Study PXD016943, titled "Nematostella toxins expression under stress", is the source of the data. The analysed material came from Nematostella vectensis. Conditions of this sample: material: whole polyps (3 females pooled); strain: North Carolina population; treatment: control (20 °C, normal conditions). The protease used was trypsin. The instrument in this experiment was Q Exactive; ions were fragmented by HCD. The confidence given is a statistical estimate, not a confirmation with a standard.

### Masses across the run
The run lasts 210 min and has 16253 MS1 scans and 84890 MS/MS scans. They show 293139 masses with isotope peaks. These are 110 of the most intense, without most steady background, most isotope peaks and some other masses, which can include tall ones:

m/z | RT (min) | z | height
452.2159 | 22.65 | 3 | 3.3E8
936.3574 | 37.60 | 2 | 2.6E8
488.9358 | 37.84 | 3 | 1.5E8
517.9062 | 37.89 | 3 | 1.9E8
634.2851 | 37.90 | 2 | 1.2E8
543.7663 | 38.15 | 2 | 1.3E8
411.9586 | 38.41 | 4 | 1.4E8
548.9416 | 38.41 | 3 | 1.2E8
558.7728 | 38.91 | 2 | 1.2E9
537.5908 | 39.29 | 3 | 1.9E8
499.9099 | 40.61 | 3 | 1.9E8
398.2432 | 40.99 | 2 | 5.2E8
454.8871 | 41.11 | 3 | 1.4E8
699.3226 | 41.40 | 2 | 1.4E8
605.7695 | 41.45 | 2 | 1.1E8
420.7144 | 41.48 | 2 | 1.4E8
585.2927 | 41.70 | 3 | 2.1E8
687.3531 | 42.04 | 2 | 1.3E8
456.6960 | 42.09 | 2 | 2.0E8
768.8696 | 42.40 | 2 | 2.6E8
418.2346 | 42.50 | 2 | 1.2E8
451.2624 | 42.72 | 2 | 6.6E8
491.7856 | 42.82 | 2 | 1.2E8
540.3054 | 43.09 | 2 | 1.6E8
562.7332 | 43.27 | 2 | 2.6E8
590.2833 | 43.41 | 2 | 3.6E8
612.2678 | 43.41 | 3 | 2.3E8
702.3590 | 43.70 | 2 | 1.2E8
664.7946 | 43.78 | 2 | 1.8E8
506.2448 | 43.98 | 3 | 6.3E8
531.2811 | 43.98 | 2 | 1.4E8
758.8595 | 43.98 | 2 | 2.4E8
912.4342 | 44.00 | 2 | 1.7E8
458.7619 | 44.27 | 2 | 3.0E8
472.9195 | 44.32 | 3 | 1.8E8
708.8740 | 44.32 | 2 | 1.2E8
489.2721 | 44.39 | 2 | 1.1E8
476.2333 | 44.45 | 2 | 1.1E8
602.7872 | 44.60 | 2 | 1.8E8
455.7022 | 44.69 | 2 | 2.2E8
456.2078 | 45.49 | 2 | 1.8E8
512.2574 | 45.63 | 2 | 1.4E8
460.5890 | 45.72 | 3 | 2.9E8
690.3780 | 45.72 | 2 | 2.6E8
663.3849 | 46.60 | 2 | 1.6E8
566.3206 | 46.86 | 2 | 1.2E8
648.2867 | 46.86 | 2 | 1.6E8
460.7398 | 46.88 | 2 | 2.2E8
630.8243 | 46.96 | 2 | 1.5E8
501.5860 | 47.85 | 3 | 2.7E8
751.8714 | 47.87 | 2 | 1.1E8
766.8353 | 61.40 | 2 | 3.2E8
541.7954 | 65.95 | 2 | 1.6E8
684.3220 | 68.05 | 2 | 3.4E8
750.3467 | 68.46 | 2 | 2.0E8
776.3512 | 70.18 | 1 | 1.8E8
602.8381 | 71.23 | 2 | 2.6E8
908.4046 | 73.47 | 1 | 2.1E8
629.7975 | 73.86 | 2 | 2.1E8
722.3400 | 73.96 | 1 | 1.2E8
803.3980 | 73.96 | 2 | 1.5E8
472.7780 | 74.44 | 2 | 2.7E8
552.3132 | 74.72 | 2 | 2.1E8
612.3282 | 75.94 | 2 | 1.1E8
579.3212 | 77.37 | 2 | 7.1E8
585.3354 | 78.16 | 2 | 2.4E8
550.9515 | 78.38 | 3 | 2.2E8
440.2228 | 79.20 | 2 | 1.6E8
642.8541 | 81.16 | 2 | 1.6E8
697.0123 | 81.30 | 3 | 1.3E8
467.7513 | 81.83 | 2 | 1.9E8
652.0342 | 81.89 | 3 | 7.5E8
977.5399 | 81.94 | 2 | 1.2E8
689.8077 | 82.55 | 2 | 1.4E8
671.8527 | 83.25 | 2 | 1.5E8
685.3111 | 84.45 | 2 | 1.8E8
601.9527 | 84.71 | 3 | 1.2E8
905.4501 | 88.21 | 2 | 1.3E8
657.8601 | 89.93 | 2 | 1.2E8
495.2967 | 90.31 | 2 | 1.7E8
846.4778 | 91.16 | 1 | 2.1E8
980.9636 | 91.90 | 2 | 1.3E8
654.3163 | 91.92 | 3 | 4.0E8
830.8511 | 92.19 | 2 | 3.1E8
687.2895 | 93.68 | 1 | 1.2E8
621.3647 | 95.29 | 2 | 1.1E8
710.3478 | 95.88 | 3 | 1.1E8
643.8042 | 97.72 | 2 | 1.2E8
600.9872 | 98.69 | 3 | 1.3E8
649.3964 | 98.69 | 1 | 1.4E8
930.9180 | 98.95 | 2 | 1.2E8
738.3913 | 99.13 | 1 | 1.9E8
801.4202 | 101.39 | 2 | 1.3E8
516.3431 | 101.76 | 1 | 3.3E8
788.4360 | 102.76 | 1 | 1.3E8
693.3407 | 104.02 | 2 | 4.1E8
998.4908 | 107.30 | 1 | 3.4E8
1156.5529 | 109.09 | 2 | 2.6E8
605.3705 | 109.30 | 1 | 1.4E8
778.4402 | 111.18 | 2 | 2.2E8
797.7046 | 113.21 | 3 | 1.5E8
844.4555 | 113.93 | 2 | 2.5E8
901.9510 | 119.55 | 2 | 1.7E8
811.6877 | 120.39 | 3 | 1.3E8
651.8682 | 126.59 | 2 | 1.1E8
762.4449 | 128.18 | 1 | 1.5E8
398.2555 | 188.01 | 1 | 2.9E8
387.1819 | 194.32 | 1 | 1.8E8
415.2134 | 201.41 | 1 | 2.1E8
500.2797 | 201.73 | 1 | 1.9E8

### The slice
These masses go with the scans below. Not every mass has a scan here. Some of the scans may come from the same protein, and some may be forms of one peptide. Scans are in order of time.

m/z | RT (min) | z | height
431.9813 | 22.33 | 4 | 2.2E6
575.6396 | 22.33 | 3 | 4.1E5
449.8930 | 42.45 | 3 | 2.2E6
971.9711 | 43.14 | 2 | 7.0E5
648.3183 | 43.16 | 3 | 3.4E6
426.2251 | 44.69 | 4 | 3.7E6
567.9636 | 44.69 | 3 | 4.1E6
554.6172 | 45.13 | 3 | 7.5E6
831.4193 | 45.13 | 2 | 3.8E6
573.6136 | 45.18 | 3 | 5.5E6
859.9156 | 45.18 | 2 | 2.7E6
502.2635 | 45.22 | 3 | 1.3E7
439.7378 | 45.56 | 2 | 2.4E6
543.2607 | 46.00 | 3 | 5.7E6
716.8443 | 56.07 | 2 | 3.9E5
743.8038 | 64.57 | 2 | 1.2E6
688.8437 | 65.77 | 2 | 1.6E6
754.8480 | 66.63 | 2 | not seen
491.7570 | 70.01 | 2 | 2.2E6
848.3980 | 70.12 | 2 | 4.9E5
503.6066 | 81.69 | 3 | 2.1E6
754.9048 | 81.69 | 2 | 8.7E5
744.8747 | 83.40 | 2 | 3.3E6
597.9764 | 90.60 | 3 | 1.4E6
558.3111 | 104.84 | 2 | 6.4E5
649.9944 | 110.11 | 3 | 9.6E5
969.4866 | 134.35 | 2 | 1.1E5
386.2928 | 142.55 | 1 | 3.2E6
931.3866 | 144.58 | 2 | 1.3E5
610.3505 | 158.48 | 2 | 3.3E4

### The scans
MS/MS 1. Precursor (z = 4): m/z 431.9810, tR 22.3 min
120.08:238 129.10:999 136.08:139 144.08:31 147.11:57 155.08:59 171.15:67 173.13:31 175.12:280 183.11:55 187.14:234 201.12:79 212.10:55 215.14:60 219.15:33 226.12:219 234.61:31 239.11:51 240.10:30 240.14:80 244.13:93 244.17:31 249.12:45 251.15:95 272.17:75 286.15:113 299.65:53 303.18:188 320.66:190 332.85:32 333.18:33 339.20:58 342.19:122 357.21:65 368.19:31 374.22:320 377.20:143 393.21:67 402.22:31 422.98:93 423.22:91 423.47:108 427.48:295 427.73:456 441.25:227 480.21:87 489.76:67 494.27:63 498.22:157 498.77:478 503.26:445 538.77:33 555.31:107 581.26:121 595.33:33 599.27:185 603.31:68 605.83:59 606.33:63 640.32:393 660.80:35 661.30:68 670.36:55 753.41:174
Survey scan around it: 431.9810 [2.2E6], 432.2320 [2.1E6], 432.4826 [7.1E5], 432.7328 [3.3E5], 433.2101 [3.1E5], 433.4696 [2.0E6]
Labelled peaks: y1 (175.12); internal TL-CO (187.14); internal TL (215.14); b2-H2O (240.10); internal DK (244.13); b4-H2O^2+ (249.12); internal LH (251.15); y2-NH3 (286.15); b5-H2O^2+ (299.65); y2 (303.18); y5^2+ (320.66); y8^3+ (332.85); y8^3+ 13C (333.18); internal LDK (357.21); b3-H2O (368.19); y3 (374.22); y6^2+ (377.20); parent-H2O^4+ (427.48); parent-NH3^4+ (427.73); y7^2+ (441.25); y8-H2O^2+ (489.76); internal DKLH (494.27); b4-NH3 (498.22); y8^2+ (498.77); y4 (503.26); y9^2+ (555.31); b5-NH3 (599.27); b10-NH3^2+ (603.31); y10^2+ (605.83); y10^2+ 13C (606.33); y5 (640.32); y11^2+ (670.36); y6 (753.41)
Match: QEKETLDKLHEAQR
Estimated confidence: almost certain
Source protein: Tropomyosin (NEMVEDRAFT_v1g184098, A7S0C0)

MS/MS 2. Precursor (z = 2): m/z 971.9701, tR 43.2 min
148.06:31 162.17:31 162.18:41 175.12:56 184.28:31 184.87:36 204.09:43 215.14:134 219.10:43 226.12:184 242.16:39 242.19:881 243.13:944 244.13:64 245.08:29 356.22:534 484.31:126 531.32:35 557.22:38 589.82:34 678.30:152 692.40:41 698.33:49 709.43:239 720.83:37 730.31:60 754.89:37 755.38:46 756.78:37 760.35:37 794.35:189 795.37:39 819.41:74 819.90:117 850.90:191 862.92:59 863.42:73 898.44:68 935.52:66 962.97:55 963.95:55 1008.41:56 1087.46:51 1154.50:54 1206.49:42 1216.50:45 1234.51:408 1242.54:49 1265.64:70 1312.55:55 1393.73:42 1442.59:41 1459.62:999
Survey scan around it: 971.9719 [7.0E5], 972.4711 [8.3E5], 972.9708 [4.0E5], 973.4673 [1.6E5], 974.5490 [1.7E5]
Labelled peaks: y1 (148.06); a2 (215.14); y2 (219.10); internal PQ (226.12); internal LK (242.19); b2 (243.13); internal DE (245.08); b3 (356.22); b4 (484.31); internal PESQD (557.22); y6 (678.30); b6-NH3 (692.40); b6 (709.43); y13^2+ (730.31); b13^2+ (754.89); y14^2+ (794.35); b14^2+ (819.41); b14^2+ 13C (819.90); y15^2+ (850.90); b15^2+ (862.92); b15^2+ 13C (863.42); b16^2+ (898.44); b8 (935.52); parent-H2O^2+ (962.97); y9 (1008.41); y11-H2O (1216.50); y11 (1234.51); b11 (1265.64); b12 (1393.73); y13-NH3 (1442.59); y13 (1459.62)
Match: LELKPQPESQDKDESAE
Estimated confidence: almost certain
Source protein: DUF985 domain-containing protein (NEMVEDRAFT_v1g192342, A7SQ90)

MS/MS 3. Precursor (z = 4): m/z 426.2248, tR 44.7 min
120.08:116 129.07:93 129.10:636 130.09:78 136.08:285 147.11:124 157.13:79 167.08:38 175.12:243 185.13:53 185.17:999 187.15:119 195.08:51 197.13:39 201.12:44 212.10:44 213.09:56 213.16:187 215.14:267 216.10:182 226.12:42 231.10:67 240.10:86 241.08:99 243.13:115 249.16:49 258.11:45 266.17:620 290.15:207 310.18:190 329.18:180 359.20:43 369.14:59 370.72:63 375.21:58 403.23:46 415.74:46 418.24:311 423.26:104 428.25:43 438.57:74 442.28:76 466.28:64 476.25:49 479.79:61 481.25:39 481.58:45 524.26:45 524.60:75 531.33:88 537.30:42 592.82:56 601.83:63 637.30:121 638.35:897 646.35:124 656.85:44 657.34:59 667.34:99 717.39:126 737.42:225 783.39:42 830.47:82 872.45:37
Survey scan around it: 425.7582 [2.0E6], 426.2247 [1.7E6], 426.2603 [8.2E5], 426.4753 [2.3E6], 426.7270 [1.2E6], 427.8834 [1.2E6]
Labelled peaks: y1 (175.12); a2 (215.14); b2 (243.13); y4^2+ (266.17); y2 (290.15); y6^2+ (359.20); y7^2+ (415.74); y3 (418.24); internal DKLA (428.25); y8^2+ (479.79); y4 (531.33); y9^2+ (537.30); y10-H2O^2+ (592.82); y10^2+ (601.83); y5 (646.35); y11-H2O^2+ (656.85); y11-NH3^2+ (657.34); y6 (717.39); y7 (830.47)
Match: LEEQEDKLADLKDR
Estimated confidence: almost certain
Source protein: Tropomyosin (NEMVEDRAFT_v1g184098, A7S0C0)

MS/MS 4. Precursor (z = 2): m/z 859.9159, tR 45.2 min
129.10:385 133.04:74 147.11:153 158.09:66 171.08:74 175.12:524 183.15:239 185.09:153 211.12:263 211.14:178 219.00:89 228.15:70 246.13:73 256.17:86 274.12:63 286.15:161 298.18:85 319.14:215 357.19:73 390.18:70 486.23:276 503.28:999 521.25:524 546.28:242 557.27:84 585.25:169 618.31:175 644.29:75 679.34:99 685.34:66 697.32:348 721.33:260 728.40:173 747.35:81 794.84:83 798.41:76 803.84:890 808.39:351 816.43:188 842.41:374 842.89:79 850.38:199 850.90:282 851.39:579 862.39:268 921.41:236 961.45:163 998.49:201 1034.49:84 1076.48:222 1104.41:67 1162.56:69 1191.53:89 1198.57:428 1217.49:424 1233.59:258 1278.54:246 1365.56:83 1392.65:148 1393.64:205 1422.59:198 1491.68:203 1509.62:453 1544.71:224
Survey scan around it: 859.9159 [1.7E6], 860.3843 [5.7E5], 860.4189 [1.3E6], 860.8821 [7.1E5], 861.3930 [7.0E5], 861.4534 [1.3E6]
Labelled peaks: y1-NH3 (158.09); y1 (175.12); b2-NH3 (211.12); b2 (228.15); y2-NH3 (286.15); b3 (357.19); b4 (486.23); y4 (521.25); b5 (557.27); b6 (685.34); y6 (721.33); b7 (798.41); y7 (850.38); parent-H2O^2+ (850.90); parent-NH3^2+ (851.39); y8 (921.41); b9 (998.49); y9 (1034.49); y10 (1162.56); b11 (1198.57); y11 (1233.59); y13 (1491.68); b14 (1544.71)
Match: AREEAQLAEAESMQR
Estimated confidence: almost certain
Source protein: Tropomyosin (NEMVEDRAFT_v1g184098, A7S0C0)

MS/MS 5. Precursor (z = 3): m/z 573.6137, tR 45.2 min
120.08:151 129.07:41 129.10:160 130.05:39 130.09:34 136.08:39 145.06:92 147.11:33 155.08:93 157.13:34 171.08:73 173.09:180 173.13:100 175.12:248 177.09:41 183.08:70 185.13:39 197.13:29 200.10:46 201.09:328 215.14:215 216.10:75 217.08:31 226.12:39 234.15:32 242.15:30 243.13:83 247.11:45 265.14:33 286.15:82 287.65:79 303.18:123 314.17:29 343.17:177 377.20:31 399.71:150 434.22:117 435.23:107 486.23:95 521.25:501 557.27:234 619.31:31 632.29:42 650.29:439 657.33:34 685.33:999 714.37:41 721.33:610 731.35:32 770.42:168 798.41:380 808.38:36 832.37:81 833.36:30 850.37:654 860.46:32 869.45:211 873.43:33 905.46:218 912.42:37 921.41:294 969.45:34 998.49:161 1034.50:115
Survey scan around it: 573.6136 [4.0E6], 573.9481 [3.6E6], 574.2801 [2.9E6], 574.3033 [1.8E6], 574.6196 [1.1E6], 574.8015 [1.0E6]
Same neutral mass as scan 4, in a different charge state and at about the same time. Recurring here: that scan's b7, b9, y1, y4, y6, y7, y8 and y9.
Labelled peaks: internal LA-CO (157.13); internal EA-CO (173.09); y1 (175.12); internal EA-H2O (183.08); internal LA (185.13); internal AQ (200.10); internal EA (201.09); internal ES (217.08); internal QL (242.15); y2-NH3 (286.15); y2 (303.18); internal LAE (314.17); b6^2+ (343.17); b7^2+ (399.71); y3 (434.22); b8^2+ (435.23); b4 (486.23); y4 (521.25); b5 (557.27); y5-H2O (632.29); y5 (650.29); a6 (657.33); b6 (685.33); y6 (721.33); a7 (770.42); b7 (798.41); y7-H2O (832.37); y7-NH3 (833.36); y7 (850.37); b8 (869.45); y8 (921.41); b9 (998.49); y9 (1034.50)
Match: AREEAQLAEAESMQR
Estimated confidence: almost certain
Source protein: Tropomyosin (NEMVEDRAFT_v1g184098, A7S0C0)

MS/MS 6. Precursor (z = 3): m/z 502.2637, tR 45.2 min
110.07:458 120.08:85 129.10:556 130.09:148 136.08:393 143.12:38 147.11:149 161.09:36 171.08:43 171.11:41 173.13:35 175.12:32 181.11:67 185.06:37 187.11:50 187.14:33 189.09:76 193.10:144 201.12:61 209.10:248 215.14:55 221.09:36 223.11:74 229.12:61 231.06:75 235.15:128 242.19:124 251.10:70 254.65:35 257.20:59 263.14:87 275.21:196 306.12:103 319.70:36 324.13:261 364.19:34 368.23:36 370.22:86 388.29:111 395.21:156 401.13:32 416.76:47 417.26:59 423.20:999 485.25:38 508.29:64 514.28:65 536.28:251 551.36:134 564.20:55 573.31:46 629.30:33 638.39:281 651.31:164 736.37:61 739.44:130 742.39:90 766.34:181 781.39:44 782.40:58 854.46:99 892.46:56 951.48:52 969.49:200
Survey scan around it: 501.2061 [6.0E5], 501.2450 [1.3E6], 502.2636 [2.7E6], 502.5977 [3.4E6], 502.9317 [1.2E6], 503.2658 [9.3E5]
Labelled peaks: imm(H) (110.07); y1-H2O (129.10); y1-NH3 (130.09); imm(Y) (136.08); y1 (147.11); internal TS-CO (161.09); internal TS-H2O (171.08); a2 (181.11); internal TS (189.09); internal ID-CO (201.12); b2 (209.10); internal SY-CO (223.11); internal ID (229.12); internal DD (231.06); internal LK (242.19); internal SY (251.10); y2-H2O (257.20); y2 (275.21); b3-H2O (306.12); y5^2+ (319.70); b3 (324.13); internal SYL (364.19); y6^2+ (370.22); y3 (388.29); a4 (395.21); b4 (423.20); y8^2+ (485.25); a5 (508.29); b5 (536.28); y4 (551.36); y5 (638.39); b6 (651.31); y6 (739.44); b7 (766.34); y7 (854.46); y8-H2O (951.48); y8 (969.49)
Match: HADVIDDTSYLKK
Estimated confidence: almost certain
Source protein: Prohibitin (NEMVEDRAFT_v1g242223, A7S1L7)

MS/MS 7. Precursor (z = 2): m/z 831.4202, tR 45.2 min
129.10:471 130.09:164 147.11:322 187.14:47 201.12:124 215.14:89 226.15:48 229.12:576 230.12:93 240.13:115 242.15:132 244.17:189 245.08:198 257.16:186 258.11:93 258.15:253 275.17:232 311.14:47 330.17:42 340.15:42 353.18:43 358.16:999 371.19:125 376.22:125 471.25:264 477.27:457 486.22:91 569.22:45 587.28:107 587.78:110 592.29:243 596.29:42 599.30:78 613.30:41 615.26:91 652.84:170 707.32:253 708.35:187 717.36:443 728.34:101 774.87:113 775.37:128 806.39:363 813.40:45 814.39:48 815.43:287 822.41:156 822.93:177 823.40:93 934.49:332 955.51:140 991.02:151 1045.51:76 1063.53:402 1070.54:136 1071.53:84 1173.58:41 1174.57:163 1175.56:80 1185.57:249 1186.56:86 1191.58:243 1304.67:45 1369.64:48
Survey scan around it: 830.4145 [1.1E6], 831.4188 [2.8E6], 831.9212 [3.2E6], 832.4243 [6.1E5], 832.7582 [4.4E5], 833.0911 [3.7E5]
Labelled peaks: y1-H2O (129.10); y1-NH3 (130.09); y1 (147.11); a2 (201.12); b2 (229.12); internal TQ (230.12); internal LQ (242.15); internal DE (245.08); y2-H2O (257.16); internal QE (258.11); y2-NH3 (258.15); y2 (275.17); a3 (330.17); b3-H2O (340.15); internal ELQ-H2O (353.18); b3 (358.16); internal ELQ (371.19); y3 (376.22); b4 (471.25); y4 (477.27); internal DELQ (486.22); y10-H2O^2+ (587.28); y10-NH3^2+ (587.78); y5 (592.29); y10^2+ (596.29); b5 (599.30); y11^2+ (652.84); y6 (707.32); y12-H2O^2+ (708.35); y12^2+ (717.36); b6 (728.34); y13^2+ (774.87); y13^2+ 13C (775.37); y7 (806.39); parent-H2O^2+ (822.41); y8 (934.49); b8 (955.51); y9-H2O (1045.51); y9 (1063.53); b9 (1070.54); y10-H2O (1173.58); y10-NH3 (1174.57); b10 (1185.57); y10 (1191.58); y11 (1304.67); b12-H2O (1369.64)
Match: IDELQEKVDDTTQK
Estimated confidence: almost certain
Source protein: Tropomyosin (NEMVEDRAFT_v1g184098, A7S0C0)

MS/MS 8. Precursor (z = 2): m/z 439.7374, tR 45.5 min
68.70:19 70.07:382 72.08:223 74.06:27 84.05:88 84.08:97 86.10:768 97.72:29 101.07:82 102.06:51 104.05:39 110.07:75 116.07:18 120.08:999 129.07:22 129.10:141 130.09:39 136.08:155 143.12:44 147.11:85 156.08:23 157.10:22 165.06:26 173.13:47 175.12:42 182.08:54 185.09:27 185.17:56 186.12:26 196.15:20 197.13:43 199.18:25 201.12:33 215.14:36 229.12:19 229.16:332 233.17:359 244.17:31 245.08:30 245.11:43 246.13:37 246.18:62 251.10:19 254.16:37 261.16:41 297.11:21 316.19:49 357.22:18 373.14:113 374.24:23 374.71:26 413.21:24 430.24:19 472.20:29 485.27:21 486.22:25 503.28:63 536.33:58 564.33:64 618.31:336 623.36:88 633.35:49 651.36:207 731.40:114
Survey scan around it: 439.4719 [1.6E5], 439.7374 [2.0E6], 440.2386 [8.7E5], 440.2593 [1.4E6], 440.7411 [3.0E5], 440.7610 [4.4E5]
Labelled peaks: imm(V) (72.08); imm(E-H2O) (84.05); imm(K-NH3) (84.08); imm(L/I) (86.10); imm(Q) (101.07); imm(E) (102.06); imm(F) (120.08); y1-H2O (129.10); y1-NH3 (130.09); y1 (147.11); internal LD-CO (201.12); internal LD (229.12); y2-NH3 (229.16); a2 (233.17); internal DE (245.08); y2 (246.18); b2 (261.16); y3-NH3 (357.22); internal DEQ (373.14); y3 (374.24); internal DEQV (472.20); y4-H2O (485.27); internal LDEQ (486.22); y4 (503.28); y5 (618.31); y6 (731.40)
Match: FLDEQVK
Estimated confidence: highly likely
Source protein: Tropomyosin (NEMVEDRAFT_v1g184098, A7S0C0)

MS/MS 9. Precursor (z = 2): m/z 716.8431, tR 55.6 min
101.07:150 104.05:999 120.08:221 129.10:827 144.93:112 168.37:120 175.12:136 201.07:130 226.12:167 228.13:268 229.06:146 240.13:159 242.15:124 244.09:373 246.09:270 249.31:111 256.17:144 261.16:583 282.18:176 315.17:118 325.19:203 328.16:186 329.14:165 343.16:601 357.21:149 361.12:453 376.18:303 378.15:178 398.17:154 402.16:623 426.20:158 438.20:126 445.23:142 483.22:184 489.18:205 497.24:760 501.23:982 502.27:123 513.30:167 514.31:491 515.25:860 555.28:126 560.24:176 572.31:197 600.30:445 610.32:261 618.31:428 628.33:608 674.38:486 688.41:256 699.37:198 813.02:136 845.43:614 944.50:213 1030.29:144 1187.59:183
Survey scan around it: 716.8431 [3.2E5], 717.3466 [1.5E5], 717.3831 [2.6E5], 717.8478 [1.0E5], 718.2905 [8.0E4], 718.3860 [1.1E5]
Labelled peaks: imm(Q) (101.07); imm(M) (104.05); y1-H2O (129.10); b2-NH3 (229.06); b2 (246.09); y2 (261.16); internal DQV (343.16); b3 (361.12); y3 (376.18); b4 (489.18); y5-H2O (600.30); y5 (618.31); y6-H2O (699.37); y7 (845.43); y8 (944.50); y10 (1187.59)
Match: MNDQVQVEIDNK
Estimated confidence: almost certain
Source protein: Tropomyosin (NEMVEDRAFT_v1g184098, A7S0C0)

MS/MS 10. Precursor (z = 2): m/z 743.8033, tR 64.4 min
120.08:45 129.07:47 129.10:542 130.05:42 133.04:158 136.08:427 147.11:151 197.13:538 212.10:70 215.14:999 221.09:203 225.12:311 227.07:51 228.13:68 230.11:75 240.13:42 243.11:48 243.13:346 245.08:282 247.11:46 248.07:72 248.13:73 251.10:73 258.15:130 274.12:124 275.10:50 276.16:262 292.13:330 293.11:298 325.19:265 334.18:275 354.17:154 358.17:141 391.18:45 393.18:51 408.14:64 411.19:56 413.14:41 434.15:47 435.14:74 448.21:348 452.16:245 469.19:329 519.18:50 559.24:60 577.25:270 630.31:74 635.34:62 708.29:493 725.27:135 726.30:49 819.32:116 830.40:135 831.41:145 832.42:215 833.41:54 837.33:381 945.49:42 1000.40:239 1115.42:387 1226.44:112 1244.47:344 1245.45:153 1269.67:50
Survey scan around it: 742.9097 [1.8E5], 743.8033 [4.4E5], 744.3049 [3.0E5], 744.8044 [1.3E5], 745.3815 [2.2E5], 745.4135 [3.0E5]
Labelled peaks: y1-H2O (129.10); imm(Y) (136.08); y1 (147.11); a2 (215.14); b2-H2O (225.12); internal ED-H2O (227.07); b2 (243.13); internal ED (245.08); y2-H2O (258.15); internal YE-H2O (275.10); y2 (276.16); internal YE (293.11); b3-H2O (354.17); y3 (391.18); internal EDY (408.14); y4 (448.21); b4-H2O (469.19); y5-H2O (559.24); y5 (577.25); y6 (708.29); y7-H2O (819.32); y7 (837.33); y8 (1000.40); y9 (1115.42); y10-H2O (1226.44); y10 (1244.47)
Match: ELEDYEMEGDEK
Estimated confidence: almost certain
Source protein: Tropomyosin (NEMVEDRAFT_v1g184098, A7S0C0)

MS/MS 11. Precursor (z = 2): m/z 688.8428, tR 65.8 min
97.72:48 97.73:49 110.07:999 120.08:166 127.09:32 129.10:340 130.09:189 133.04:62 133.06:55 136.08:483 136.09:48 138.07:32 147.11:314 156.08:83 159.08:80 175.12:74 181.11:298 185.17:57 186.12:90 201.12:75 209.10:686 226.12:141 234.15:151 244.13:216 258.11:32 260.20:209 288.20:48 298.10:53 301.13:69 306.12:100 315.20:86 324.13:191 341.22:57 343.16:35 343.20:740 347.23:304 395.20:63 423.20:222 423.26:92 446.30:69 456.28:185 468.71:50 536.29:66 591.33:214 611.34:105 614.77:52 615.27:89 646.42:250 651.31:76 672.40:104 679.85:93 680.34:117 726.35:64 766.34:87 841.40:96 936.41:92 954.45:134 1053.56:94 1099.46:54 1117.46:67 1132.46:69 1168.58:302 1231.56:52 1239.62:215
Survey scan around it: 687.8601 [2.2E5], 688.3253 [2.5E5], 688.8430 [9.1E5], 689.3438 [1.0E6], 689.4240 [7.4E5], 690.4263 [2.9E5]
Compared with scan 6, the neutral mass is about 128.10 Da lighter. Shared peaks include scan 6's b2, b3, b4, b5, b6, b7 and y1. Moved by the same mass: scan 6's y3 to 260.20 (y2 here), y4 to 423.26 (y3 here), y6 to 611.34 (y5 here), y8 to 841.40 (y7 here).
Labelled peaks: imm(H) (110.07); y1-H2O (129.10); y1-NH3 (130.09); imm(Y) (136.08); y1 (147.11); a2 (181.11); b2 (209.10); y2 (260.20); b3-H2O (306.12); b3 (324.13); a4 (395.20); b4 (423.20); y3 (423.26); b9-H2O^2+ (468.71); b5 (536.29); y5 (611.34); b6 (651.31); b7 (766.34); y7 (841.40); b9-H2O (936.41); y9 (1053.56); y10 (1168.58); y11 (1239.62)
Match: HADVIDDTSYLK
Estimated confidence: almost certain
Source protein: Prohibitin (NEMVEDRAFT_v1g242223, A7S1L7)

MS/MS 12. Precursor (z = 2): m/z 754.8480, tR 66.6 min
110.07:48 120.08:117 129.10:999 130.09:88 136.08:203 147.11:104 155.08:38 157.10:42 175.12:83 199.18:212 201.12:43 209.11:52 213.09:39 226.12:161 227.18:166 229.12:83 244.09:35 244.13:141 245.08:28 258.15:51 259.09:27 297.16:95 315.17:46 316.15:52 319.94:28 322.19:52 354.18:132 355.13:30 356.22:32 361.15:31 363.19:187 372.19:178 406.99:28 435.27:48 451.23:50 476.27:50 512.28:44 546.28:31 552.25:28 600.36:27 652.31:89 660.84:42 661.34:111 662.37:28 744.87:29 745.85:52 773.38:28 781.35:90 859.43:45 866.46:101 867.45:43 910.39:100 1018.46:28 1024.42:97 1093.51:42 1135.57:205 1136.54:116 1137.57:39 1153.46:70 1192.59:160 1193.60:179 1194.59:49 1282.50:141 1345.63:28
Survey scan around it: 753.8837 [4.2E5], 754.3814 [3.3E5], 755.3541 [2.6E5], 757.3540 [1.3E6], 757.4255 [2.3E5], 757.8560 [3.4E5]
Labelled peaks: imm(F) (120.08); y1 (175.12); a2 (199.18); b2 (227.18); b3 (356.22); y3 (451.23); y5 (652.31); parent-H2O^2+ (745.85); y6 (781.35); y7 (910.39); y8 (1024.42); y9 (1153.46); y10 (1282.50)
Match: LLEENEESNFER
Estimated confidence: highly likely
Source protein: Tropomyosin (NEMVEDRAFT_v1g184098, A7S0C0)

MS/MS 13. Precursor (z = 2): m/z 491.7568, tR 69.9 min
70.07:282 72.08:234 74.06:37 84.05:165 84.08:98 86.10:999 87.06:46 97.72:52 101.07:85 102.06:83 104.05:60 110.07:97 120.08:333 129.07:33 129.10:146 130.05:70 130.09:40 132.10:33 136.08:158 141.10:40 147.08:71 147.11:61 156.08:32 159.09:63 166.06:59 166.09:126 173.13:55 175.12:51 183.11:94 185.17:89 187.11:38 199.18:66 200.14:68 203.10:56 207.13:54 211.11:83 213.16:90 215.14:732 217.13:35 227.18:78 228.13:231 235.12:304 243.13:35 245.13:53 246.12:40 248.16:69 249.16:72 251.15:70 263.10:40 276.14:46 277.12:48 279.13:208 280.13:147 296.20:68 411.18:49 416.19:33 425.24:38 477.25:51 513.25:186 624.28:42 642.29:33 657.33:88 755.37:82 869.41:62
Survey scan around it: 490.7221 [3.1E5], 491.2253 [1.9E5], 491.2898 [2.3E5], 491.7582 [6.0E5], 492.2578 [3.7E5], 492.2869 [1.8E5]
Labelled peaks: imm(P) (70.07); imm(E-H2O) (84.05); imm(L/I) (86.10); imm(N) (87.06); imm(E) (102.06); imm(H) (110.07); imm(Y) (136.08); a2 (200.14); b2-NH3 (211.11); b2 (228.13); y2 (279.13); y3 (416.19); y4 (513.25); y5-H2O (624.28); y5 (642.29); y6 (755.37); y7 (869.41)
Match: LNLEPHPY
Estimated confidence: almost certain
Source protein: DUF985 domain-containing protein (NEMVEDRAFT_v1g192342, A7SQ90)

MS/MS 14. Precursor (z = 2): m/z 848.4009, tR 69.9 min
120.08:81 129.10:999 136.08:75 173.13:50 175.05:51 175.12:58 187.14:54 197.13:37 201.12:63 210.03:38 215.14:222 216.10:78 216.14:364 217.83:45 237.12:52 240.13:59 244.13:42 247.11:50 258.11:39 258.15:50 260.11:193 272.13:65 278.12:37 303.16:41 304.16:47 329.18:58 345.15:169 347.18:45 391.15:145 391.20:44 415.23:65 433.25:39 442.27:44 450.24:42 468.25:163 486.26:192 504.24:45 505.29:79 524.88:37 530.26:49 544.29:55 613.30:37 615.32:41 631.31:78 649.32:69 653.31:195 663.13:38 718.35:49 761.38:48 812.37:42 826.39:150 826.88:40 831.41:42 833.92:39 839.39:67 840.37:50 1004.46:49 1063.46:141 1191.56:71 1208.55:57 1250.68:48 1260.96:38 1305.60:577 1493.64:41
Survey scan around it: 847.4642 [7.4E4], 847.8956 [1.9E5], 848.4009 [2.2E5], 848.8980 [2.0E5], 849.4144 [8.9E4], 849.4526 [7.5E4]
Labelled peaks: y1 (175.12); b2 (260.11); y2 (304.16); b3 (391.15); b4 (504.24); y12^2+ (718.35); parent-NH3^2+ (839.39); y9 (1063.46); b10 (1191.56)
Match: MQMIKDSIDEAEER isolated at M+1
Estimated confidence: more likely than not
Source protein: Tropomyosin (NEMVEDRAFT_v1g184098, A7S0C0), if the peptide is right

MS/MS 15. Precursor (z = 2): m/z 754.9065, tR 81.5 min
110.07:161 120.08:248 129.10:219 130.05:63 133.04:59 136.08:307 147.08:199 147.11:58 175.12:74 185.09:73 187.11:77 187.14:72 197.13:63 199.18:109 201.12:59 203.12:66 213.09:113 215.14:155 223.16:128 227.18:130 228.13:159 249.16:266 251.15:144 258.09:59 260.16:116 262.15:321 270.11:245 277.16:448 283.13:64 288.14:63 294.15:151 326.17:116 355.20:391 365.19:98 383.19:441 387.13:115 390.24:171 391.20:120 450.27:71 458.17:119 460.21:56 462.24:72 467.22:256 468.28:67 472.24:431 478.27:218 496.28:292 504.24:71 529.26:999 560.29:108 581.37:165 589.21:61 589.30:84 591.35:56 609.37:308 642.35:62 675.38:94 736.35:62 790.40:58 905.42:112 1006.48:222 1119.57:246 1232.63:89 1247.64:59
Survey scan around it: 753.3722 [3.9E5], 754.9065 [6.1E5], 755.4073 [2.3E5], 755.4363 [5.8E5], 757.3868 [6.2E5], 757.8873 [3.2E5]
Labelled peaks: imm(Y) (136.08); y1 (175.12); a2 (249.16); y2 (262.15); b2 (277.16); b3 (390.24); y10^2+ (560.29); y6 (675.38); y7 (790.40); y8 (905.42); y9 (1006.48); y10 (1119.57); y11 (1232.63); b11 (1247.64)
Match: LYILTDDGKLDSR
Estimated confidence: almost certain
Source protein: DUF985 domain-containing protein (NEMVEDRAFT_v1g192342, A7SQ90)

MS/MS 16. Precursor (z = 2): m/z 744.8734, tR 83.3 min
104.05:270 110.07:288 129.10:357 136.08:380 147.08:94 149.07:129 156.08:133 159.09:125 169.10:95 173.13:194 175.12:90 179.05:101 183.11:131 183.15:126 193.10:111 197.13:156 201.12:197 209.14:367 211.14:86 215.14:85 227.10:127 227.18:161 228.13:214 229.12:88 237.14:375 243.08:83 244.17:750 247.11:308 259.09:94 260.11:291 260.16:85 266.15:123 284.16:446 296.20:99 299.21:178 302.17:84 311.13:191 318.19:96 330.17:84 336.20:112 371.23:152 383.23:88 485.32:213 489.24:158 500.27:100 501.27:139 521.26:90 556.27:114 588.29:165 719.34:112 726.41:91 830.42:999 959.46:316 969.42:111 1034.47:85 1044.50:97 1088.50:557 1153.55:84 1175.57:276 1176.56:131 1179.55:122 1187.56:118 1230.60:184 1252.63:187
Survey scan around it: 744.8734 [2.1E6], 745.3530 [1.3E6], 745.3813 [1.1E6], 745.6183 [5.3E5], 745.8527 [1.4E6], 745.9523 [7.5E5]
Labelled peaks: imm(H) (110.07); imm(Y) (136.08); y1 (156.08); b3 (228.13); y5 (556.27); y6 (719.34); y9 (1034.47)
Match: IGGVQDTVYTEGLH
Estimated confidence: about even
Source protein: Prohibitin (NEMVEDRAFT_v1g242223, A7S1L7), if the peptide is right

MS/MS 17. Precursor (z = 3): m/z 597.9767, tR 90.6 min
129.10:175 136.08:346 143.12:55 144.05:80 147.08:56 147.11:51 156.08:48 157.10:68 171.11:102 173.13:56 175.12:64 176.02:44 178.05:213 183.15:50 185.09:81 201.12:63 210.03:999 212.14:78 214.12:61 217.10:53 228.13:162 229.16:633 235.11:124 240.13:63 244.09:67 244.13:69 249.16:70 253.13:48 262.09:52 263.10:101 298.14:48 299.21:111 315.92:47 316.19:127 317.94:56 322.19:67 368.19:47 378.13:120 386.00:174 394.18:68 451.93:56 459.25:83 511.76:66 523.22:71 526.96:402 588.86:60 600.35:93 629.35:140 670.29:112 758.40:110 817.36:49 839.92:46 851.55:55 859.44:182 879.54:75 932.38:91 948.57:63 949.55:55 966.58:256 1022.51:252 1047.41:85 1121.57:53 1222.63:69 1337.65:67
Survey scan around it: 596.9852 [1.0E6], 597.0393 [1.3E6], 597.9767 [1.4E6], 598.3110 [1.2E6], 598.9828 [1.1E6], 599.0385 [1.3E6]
Labelled peaks: imm(Y) (136.08); a2 (143.12); b2 (171.11); y1 (175.12); internal GGV (214.12); b3 (228.13); y2 (322.19); y3 (459.25); y8^2+ (511.76); y5 (629.35); y6 (758.40); y15^2+ (839.92); y7 (859.44); y8 (1022.51); y9 (1121.57); y10 (1222.63); y11 (1337.65)
Match: IGGVQDTVYTEGLHFR
Estimated confidence: almost certain
Source protein: Prohibitin (NEMVEDRAFT_v1g242223, A7S1L7)

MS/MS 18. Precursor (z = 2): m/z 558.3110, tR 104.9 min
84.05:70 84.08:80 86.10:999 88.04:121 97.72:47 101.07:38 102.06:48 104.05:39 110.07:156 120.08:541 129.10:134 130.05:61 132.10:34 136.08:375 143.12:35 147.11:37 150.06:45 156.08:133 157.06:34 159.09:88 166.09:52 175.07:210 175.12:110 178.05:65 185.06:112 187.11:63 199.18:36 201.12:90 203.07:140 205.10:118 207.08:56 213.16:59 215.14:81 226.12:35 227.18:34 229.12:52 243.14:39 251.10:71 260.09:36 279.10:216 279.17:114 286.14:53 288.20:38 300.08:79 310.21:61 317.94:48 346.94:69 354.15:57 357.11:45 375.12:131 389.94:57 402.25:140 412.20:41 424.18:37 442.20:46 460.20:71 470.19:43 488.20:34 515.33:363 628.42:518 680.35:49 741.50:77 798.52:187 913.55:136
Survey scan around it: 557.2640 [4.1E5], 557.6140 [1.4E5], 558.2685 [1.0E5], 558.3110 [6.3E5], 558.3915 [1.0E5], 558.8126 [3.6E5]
Labelled peaks: imm(L/I) (86.10); a1 (88.04); a2 (175.07); y1 (175.12); b2-H2O (185.06); internal LL-CO (199.18); b2 (203.07); internal LL (227.18); internal SDG (260.09); y2 (288.20); b3-H2O (300.08); b4-H2O (357.11); b4 (375.12); y3 (402.25); a5 (460.20); b5-H2O (470.19); b5 (488.20); y4 (515.33); y5 (628.42); y6 (741.50); y7 (798.52); y8 (913.55)
Match: DSDGLLLNLR
Estimated confidence: almost certain
Source protein: Prohibitin (NEMVEDRAFT_v1g242223, A7S1L7)

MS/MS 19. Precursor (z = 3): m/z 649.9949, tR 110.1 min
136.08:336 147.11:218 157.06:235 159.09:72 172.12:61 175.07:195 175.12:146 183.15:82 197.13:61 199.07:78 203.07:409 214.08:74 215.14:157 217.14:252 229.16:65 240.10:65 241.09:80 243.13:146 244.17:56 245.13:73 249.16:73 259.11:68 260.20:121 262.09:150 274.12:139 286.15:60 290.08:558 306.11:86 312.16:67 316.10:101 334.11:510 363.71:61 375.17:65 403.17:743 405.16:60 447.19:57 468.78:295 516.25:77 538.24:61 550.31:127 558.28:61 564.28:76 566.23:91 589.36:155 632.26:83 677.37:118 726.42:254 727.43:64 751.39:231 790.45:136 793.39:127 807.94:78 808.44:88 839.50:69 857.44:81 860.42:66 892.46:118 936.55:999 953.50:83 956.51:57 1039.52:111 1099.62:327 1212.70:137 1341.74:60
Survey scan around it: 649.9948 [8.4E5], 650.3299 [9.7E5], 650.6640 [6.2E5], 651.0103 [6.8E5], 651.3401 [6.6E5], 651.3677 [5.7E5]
Labelled peaks: imm(Y) (136.08); y1 (147.11); a2 (175.07); b2 (203.07); internal EL-CO (215.14); internal ML-CO (217.14); internal EL (243.13); internal ML (245.13); y2 (260.20); internal C(cam)E-CO (262.09); internal LC(cam) (274.12); internal C(cam)E (290.08); a3 (306.11); b3-H2O (316.10); b3 (334.11); y6^2+ (363.71); internal LC(cam)E (403.17); internal MLC(cam) (405.16); y8^2+ (468.78); internal LC(cam)EL (516.25); y9^2+ (550.31); internal PIHSE (564.28); internal C(cam)ELY (566.23); y5 (589.36); internal PIHSEI (677.37); y6 (726.42); y12^2+ (751.39); y13^2+ (807.94); y13^2+ 13C (808.44); y7 (839.50); y8 (936.55); y9 (1099.62); y10 (1212.70); y11 (1341.74)
Match: SDMLC(cam)ELYPIHSEILK
Estimated confidence: almost certain
Source protein: DUF985 domain-containing protein (NEMVEDRAFT_v1g192342, A7SQ90)

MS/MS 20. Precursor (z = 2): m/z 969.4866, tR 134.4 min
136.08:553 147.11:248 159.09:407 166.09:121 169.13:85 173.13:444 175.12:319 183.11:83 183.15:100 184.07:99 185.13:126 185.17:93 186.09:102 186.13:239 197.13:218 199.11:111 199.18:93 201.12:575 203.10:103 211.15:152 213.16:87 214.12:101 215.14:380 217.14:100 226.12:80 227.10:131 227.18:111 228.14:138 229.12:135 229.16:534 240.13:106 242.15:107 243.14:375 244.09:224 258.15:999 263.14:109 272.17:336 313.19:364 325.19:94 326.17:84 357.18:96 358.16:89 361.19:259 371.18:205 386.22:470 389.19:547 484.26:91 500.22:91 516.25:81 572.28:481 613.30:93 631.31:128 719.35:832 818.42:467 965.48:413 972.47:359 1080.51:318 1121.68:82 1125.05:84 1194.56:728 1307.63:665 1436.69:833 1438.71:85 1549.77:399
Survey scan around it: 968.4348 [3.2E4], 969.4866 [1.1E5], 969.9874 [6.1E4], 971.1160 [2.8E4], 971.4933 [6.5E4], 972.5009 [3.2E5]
Labelled peaks: a2 (173.13); y1 (175.12); b2-H2O (183.11); b2 (201.12); internal IE-CO (215.14); internal LN (228.14); b3-H2O (240.13); internal IE (243.14); internal EN (244.09); b3 (258.15); y2 (272.17); internal ELN (357.18); a4 (361.19); b4-H2O (371.18); y3 (386.22); b4 (389.19); b5-H2O (484.26); y5 (572.28); b6-H2O (613.30); b6 (631.31); y6 (719.35); y7 (818.42); y8 (965.48); y9 (1080.51); y10 (1194.56); y11 (1307.63); y12 (1436.69); y13 (1549.77)
Match: SLGMIELNDFVFGENPR
Estimated confidence: almost certain
Source protein: Large ribosomal subunit protein uL4m (NEMVEDRAFT_v1g238704, A7RJ96)

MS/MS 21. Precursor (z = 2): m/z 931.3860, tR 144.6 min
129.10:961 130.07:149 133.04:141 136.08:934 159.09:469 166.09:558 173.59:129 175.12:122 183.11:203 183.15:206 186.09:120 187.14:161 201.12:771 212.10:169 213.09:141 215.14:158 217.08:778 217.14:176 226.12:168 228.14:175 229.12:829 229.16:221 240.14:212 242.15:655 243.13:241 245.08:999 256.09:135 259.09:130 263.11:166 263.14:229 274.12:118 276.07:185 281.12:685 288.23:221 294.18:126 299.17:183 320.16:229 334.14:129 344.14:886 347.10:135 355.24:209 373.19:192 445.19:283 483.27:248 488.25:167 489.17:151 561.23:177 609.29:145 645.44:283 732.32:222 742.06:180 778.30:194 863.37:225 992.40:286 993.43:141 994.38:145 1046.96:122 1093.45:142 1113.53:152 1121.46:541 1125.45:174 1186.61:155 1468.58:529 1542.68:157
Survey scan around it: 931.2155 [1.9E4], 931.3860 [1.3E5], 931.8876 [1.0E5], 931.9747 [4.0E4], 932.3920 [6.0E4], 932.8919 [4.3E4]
Labelled peaks: y1 (166.09); a2 (217.08); b2 (245.08); y2-H2O (263.11); y2 (281.12); b3 (344.14); internal TDID (445.19); internal EVMK (488.25); b9^2+ (561.23); b6 (732.32); b7 (863.37); b8 (992.40); b9 (1121.46); b12 (1468.58)
Match: DEVMKEMEEMTDIDF
Estimated confidence: almost certain
Source protein: Tropomyosin (NEMVEDRAFT_v1g184098, A7S0C0)

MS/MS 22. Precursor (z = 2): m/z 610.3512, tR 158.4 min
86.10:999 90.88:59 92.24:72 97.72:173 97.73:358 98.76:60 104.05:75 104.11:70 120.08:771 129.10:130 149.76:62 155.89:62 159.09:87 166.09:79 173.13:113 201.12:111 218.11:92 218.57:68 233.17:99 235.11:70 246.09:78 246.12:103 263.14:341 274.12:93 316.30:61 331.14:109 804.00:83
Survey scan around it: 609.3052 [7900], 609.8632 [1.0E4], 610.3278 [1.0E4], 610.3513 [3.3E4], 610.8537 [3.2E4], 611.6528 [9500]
Labelled peaks: -
Match: not identified

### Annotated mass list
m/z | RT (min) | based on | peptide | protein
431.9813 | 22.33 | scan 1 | QEKETLDKLHEAQR | Tropomyosin (A7S0C0)
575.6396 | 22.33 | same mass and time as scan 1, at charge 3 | QEKETLDKLHEAQR | Tropomyosin (A7S0C0)
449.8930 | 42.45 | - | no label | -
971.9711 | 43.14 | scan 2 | LELKPQPESQDKDESAE | DUF985 domain-containing protein (A7SQ90)
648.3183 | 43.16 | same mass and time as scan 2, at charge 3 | LELKPQPESQDKDESAE | DUF985 domain-containing protein (A7SQ90)
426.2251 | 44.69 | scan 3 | LEEQEDKLADLKDR | Tropomyosin (A7S0C0)
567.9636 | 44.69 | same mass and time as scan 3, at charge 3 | LEEQEDKLADLKDR | Tropomyosin (A7S0C0)
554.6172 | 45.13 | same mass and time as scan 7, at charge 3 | IDELQEKVDDTTQK | Tropomyosin (A7S0C0)
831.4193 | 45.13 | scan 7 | IDELQEKVDDTTQK | Tropomyosin (A7S0C0)
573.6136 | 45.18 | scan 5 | AREEAQLAEAESMQR | Tropomyosin (A7S0C0)
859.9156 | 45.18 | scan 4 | AREEAQLAEAESMQR | Tropomyosin (A7S0C0)
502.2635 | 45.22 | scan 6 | HADVIDDTSYLKK | Prohibitin (A7S1L7)
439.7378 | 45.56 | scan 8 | FLDEQVK | Tropomyosin (A7S0C0)
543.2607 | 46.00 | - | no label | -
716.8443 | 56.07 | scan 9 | MNDQVQVEIDNK | Tropomyosin (A7S0C0)
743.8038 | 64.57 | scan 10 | ELEDYEMEGDEK | Tropomyosin (A7S0C0)
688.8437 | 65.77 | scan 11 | HADVIDDTSYLK | Prohibitin (A7S1L7)
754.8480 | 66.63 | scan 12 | LLEENEESNFER | Tropomyosin (A7S0C0)
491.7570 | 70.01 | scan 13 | LNLEPHPY | DUF985 domain-containing protein (A7SQ90)
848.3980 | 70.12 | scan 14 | MQMIKDSIDEAEER isolated at M+1 (uncertain) | Tropomyosin (A7S0C0), if the peptide is right
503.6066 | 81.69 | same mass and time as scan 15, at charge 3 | LYILTDDGKLDSR | DUF985 domain-containing protein (A7SQ90)
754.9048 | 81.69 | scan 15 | LYILTDDGKLDSR | DUF985 domain-containing protein (A7SQ90)
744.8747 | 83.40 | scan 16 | IGGVQDTVYTEGLH (uncertain) | Prohibitin (A7S1L7), if the peptide is right
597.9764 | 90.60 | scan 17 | IGGVQDTVYTEGLHFR | Prohibitin (A7S1L7)
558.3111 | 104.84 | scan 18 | DSDGLLLNLR | Prohibitin (A7S1L7)
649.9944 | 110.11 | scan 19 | SDMLC(cam)ELYPIHSEILK | DUF985 domain-containing protein (A7SQ90)
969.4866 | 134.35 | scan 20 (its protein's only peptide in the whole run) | SLGMIELNDFVFGENPR | Large ribosomal subunit protein uL4m (A7RJ96) (rests on one peptide)
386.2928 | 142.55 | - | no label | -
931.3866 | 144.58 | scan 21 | DEVMKEMEEMTDIDF | Tropomyosin (A7S0C0)
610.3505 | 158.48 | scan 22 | no label | -

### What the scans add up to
- Scans 1, 3, 4, 5, 7, 8, 9, 10, 12 and 21: 9 peptides of Tropomyosin (NEMVEDRAFT_v1g184098, A7S0C0). These scans cover residues 36-50, 66-79, 89-100, 114-127, 150-163, 166-177, 187-193, 212-223 and 228-242 of its 242 residues. Scan 14 may belong here too.
- Scans 2, 13, 15 and 19: 4 peptides of DUF985 domain-containing protein (NEMVEDRAFT_v1g192342, A7SQ90). These scans cover residues 13-20, 80-92, 148-163 and 165-181 of its 181 residues.
- Scans 6, 11, 17 and 18: 4 peptides of Prohibitin (NEMVEDRAFT_v1g242223, A7S1L7). These scans cover residues 55-70 and 273-295 of its 297 residues. Scan 16 may belong here too.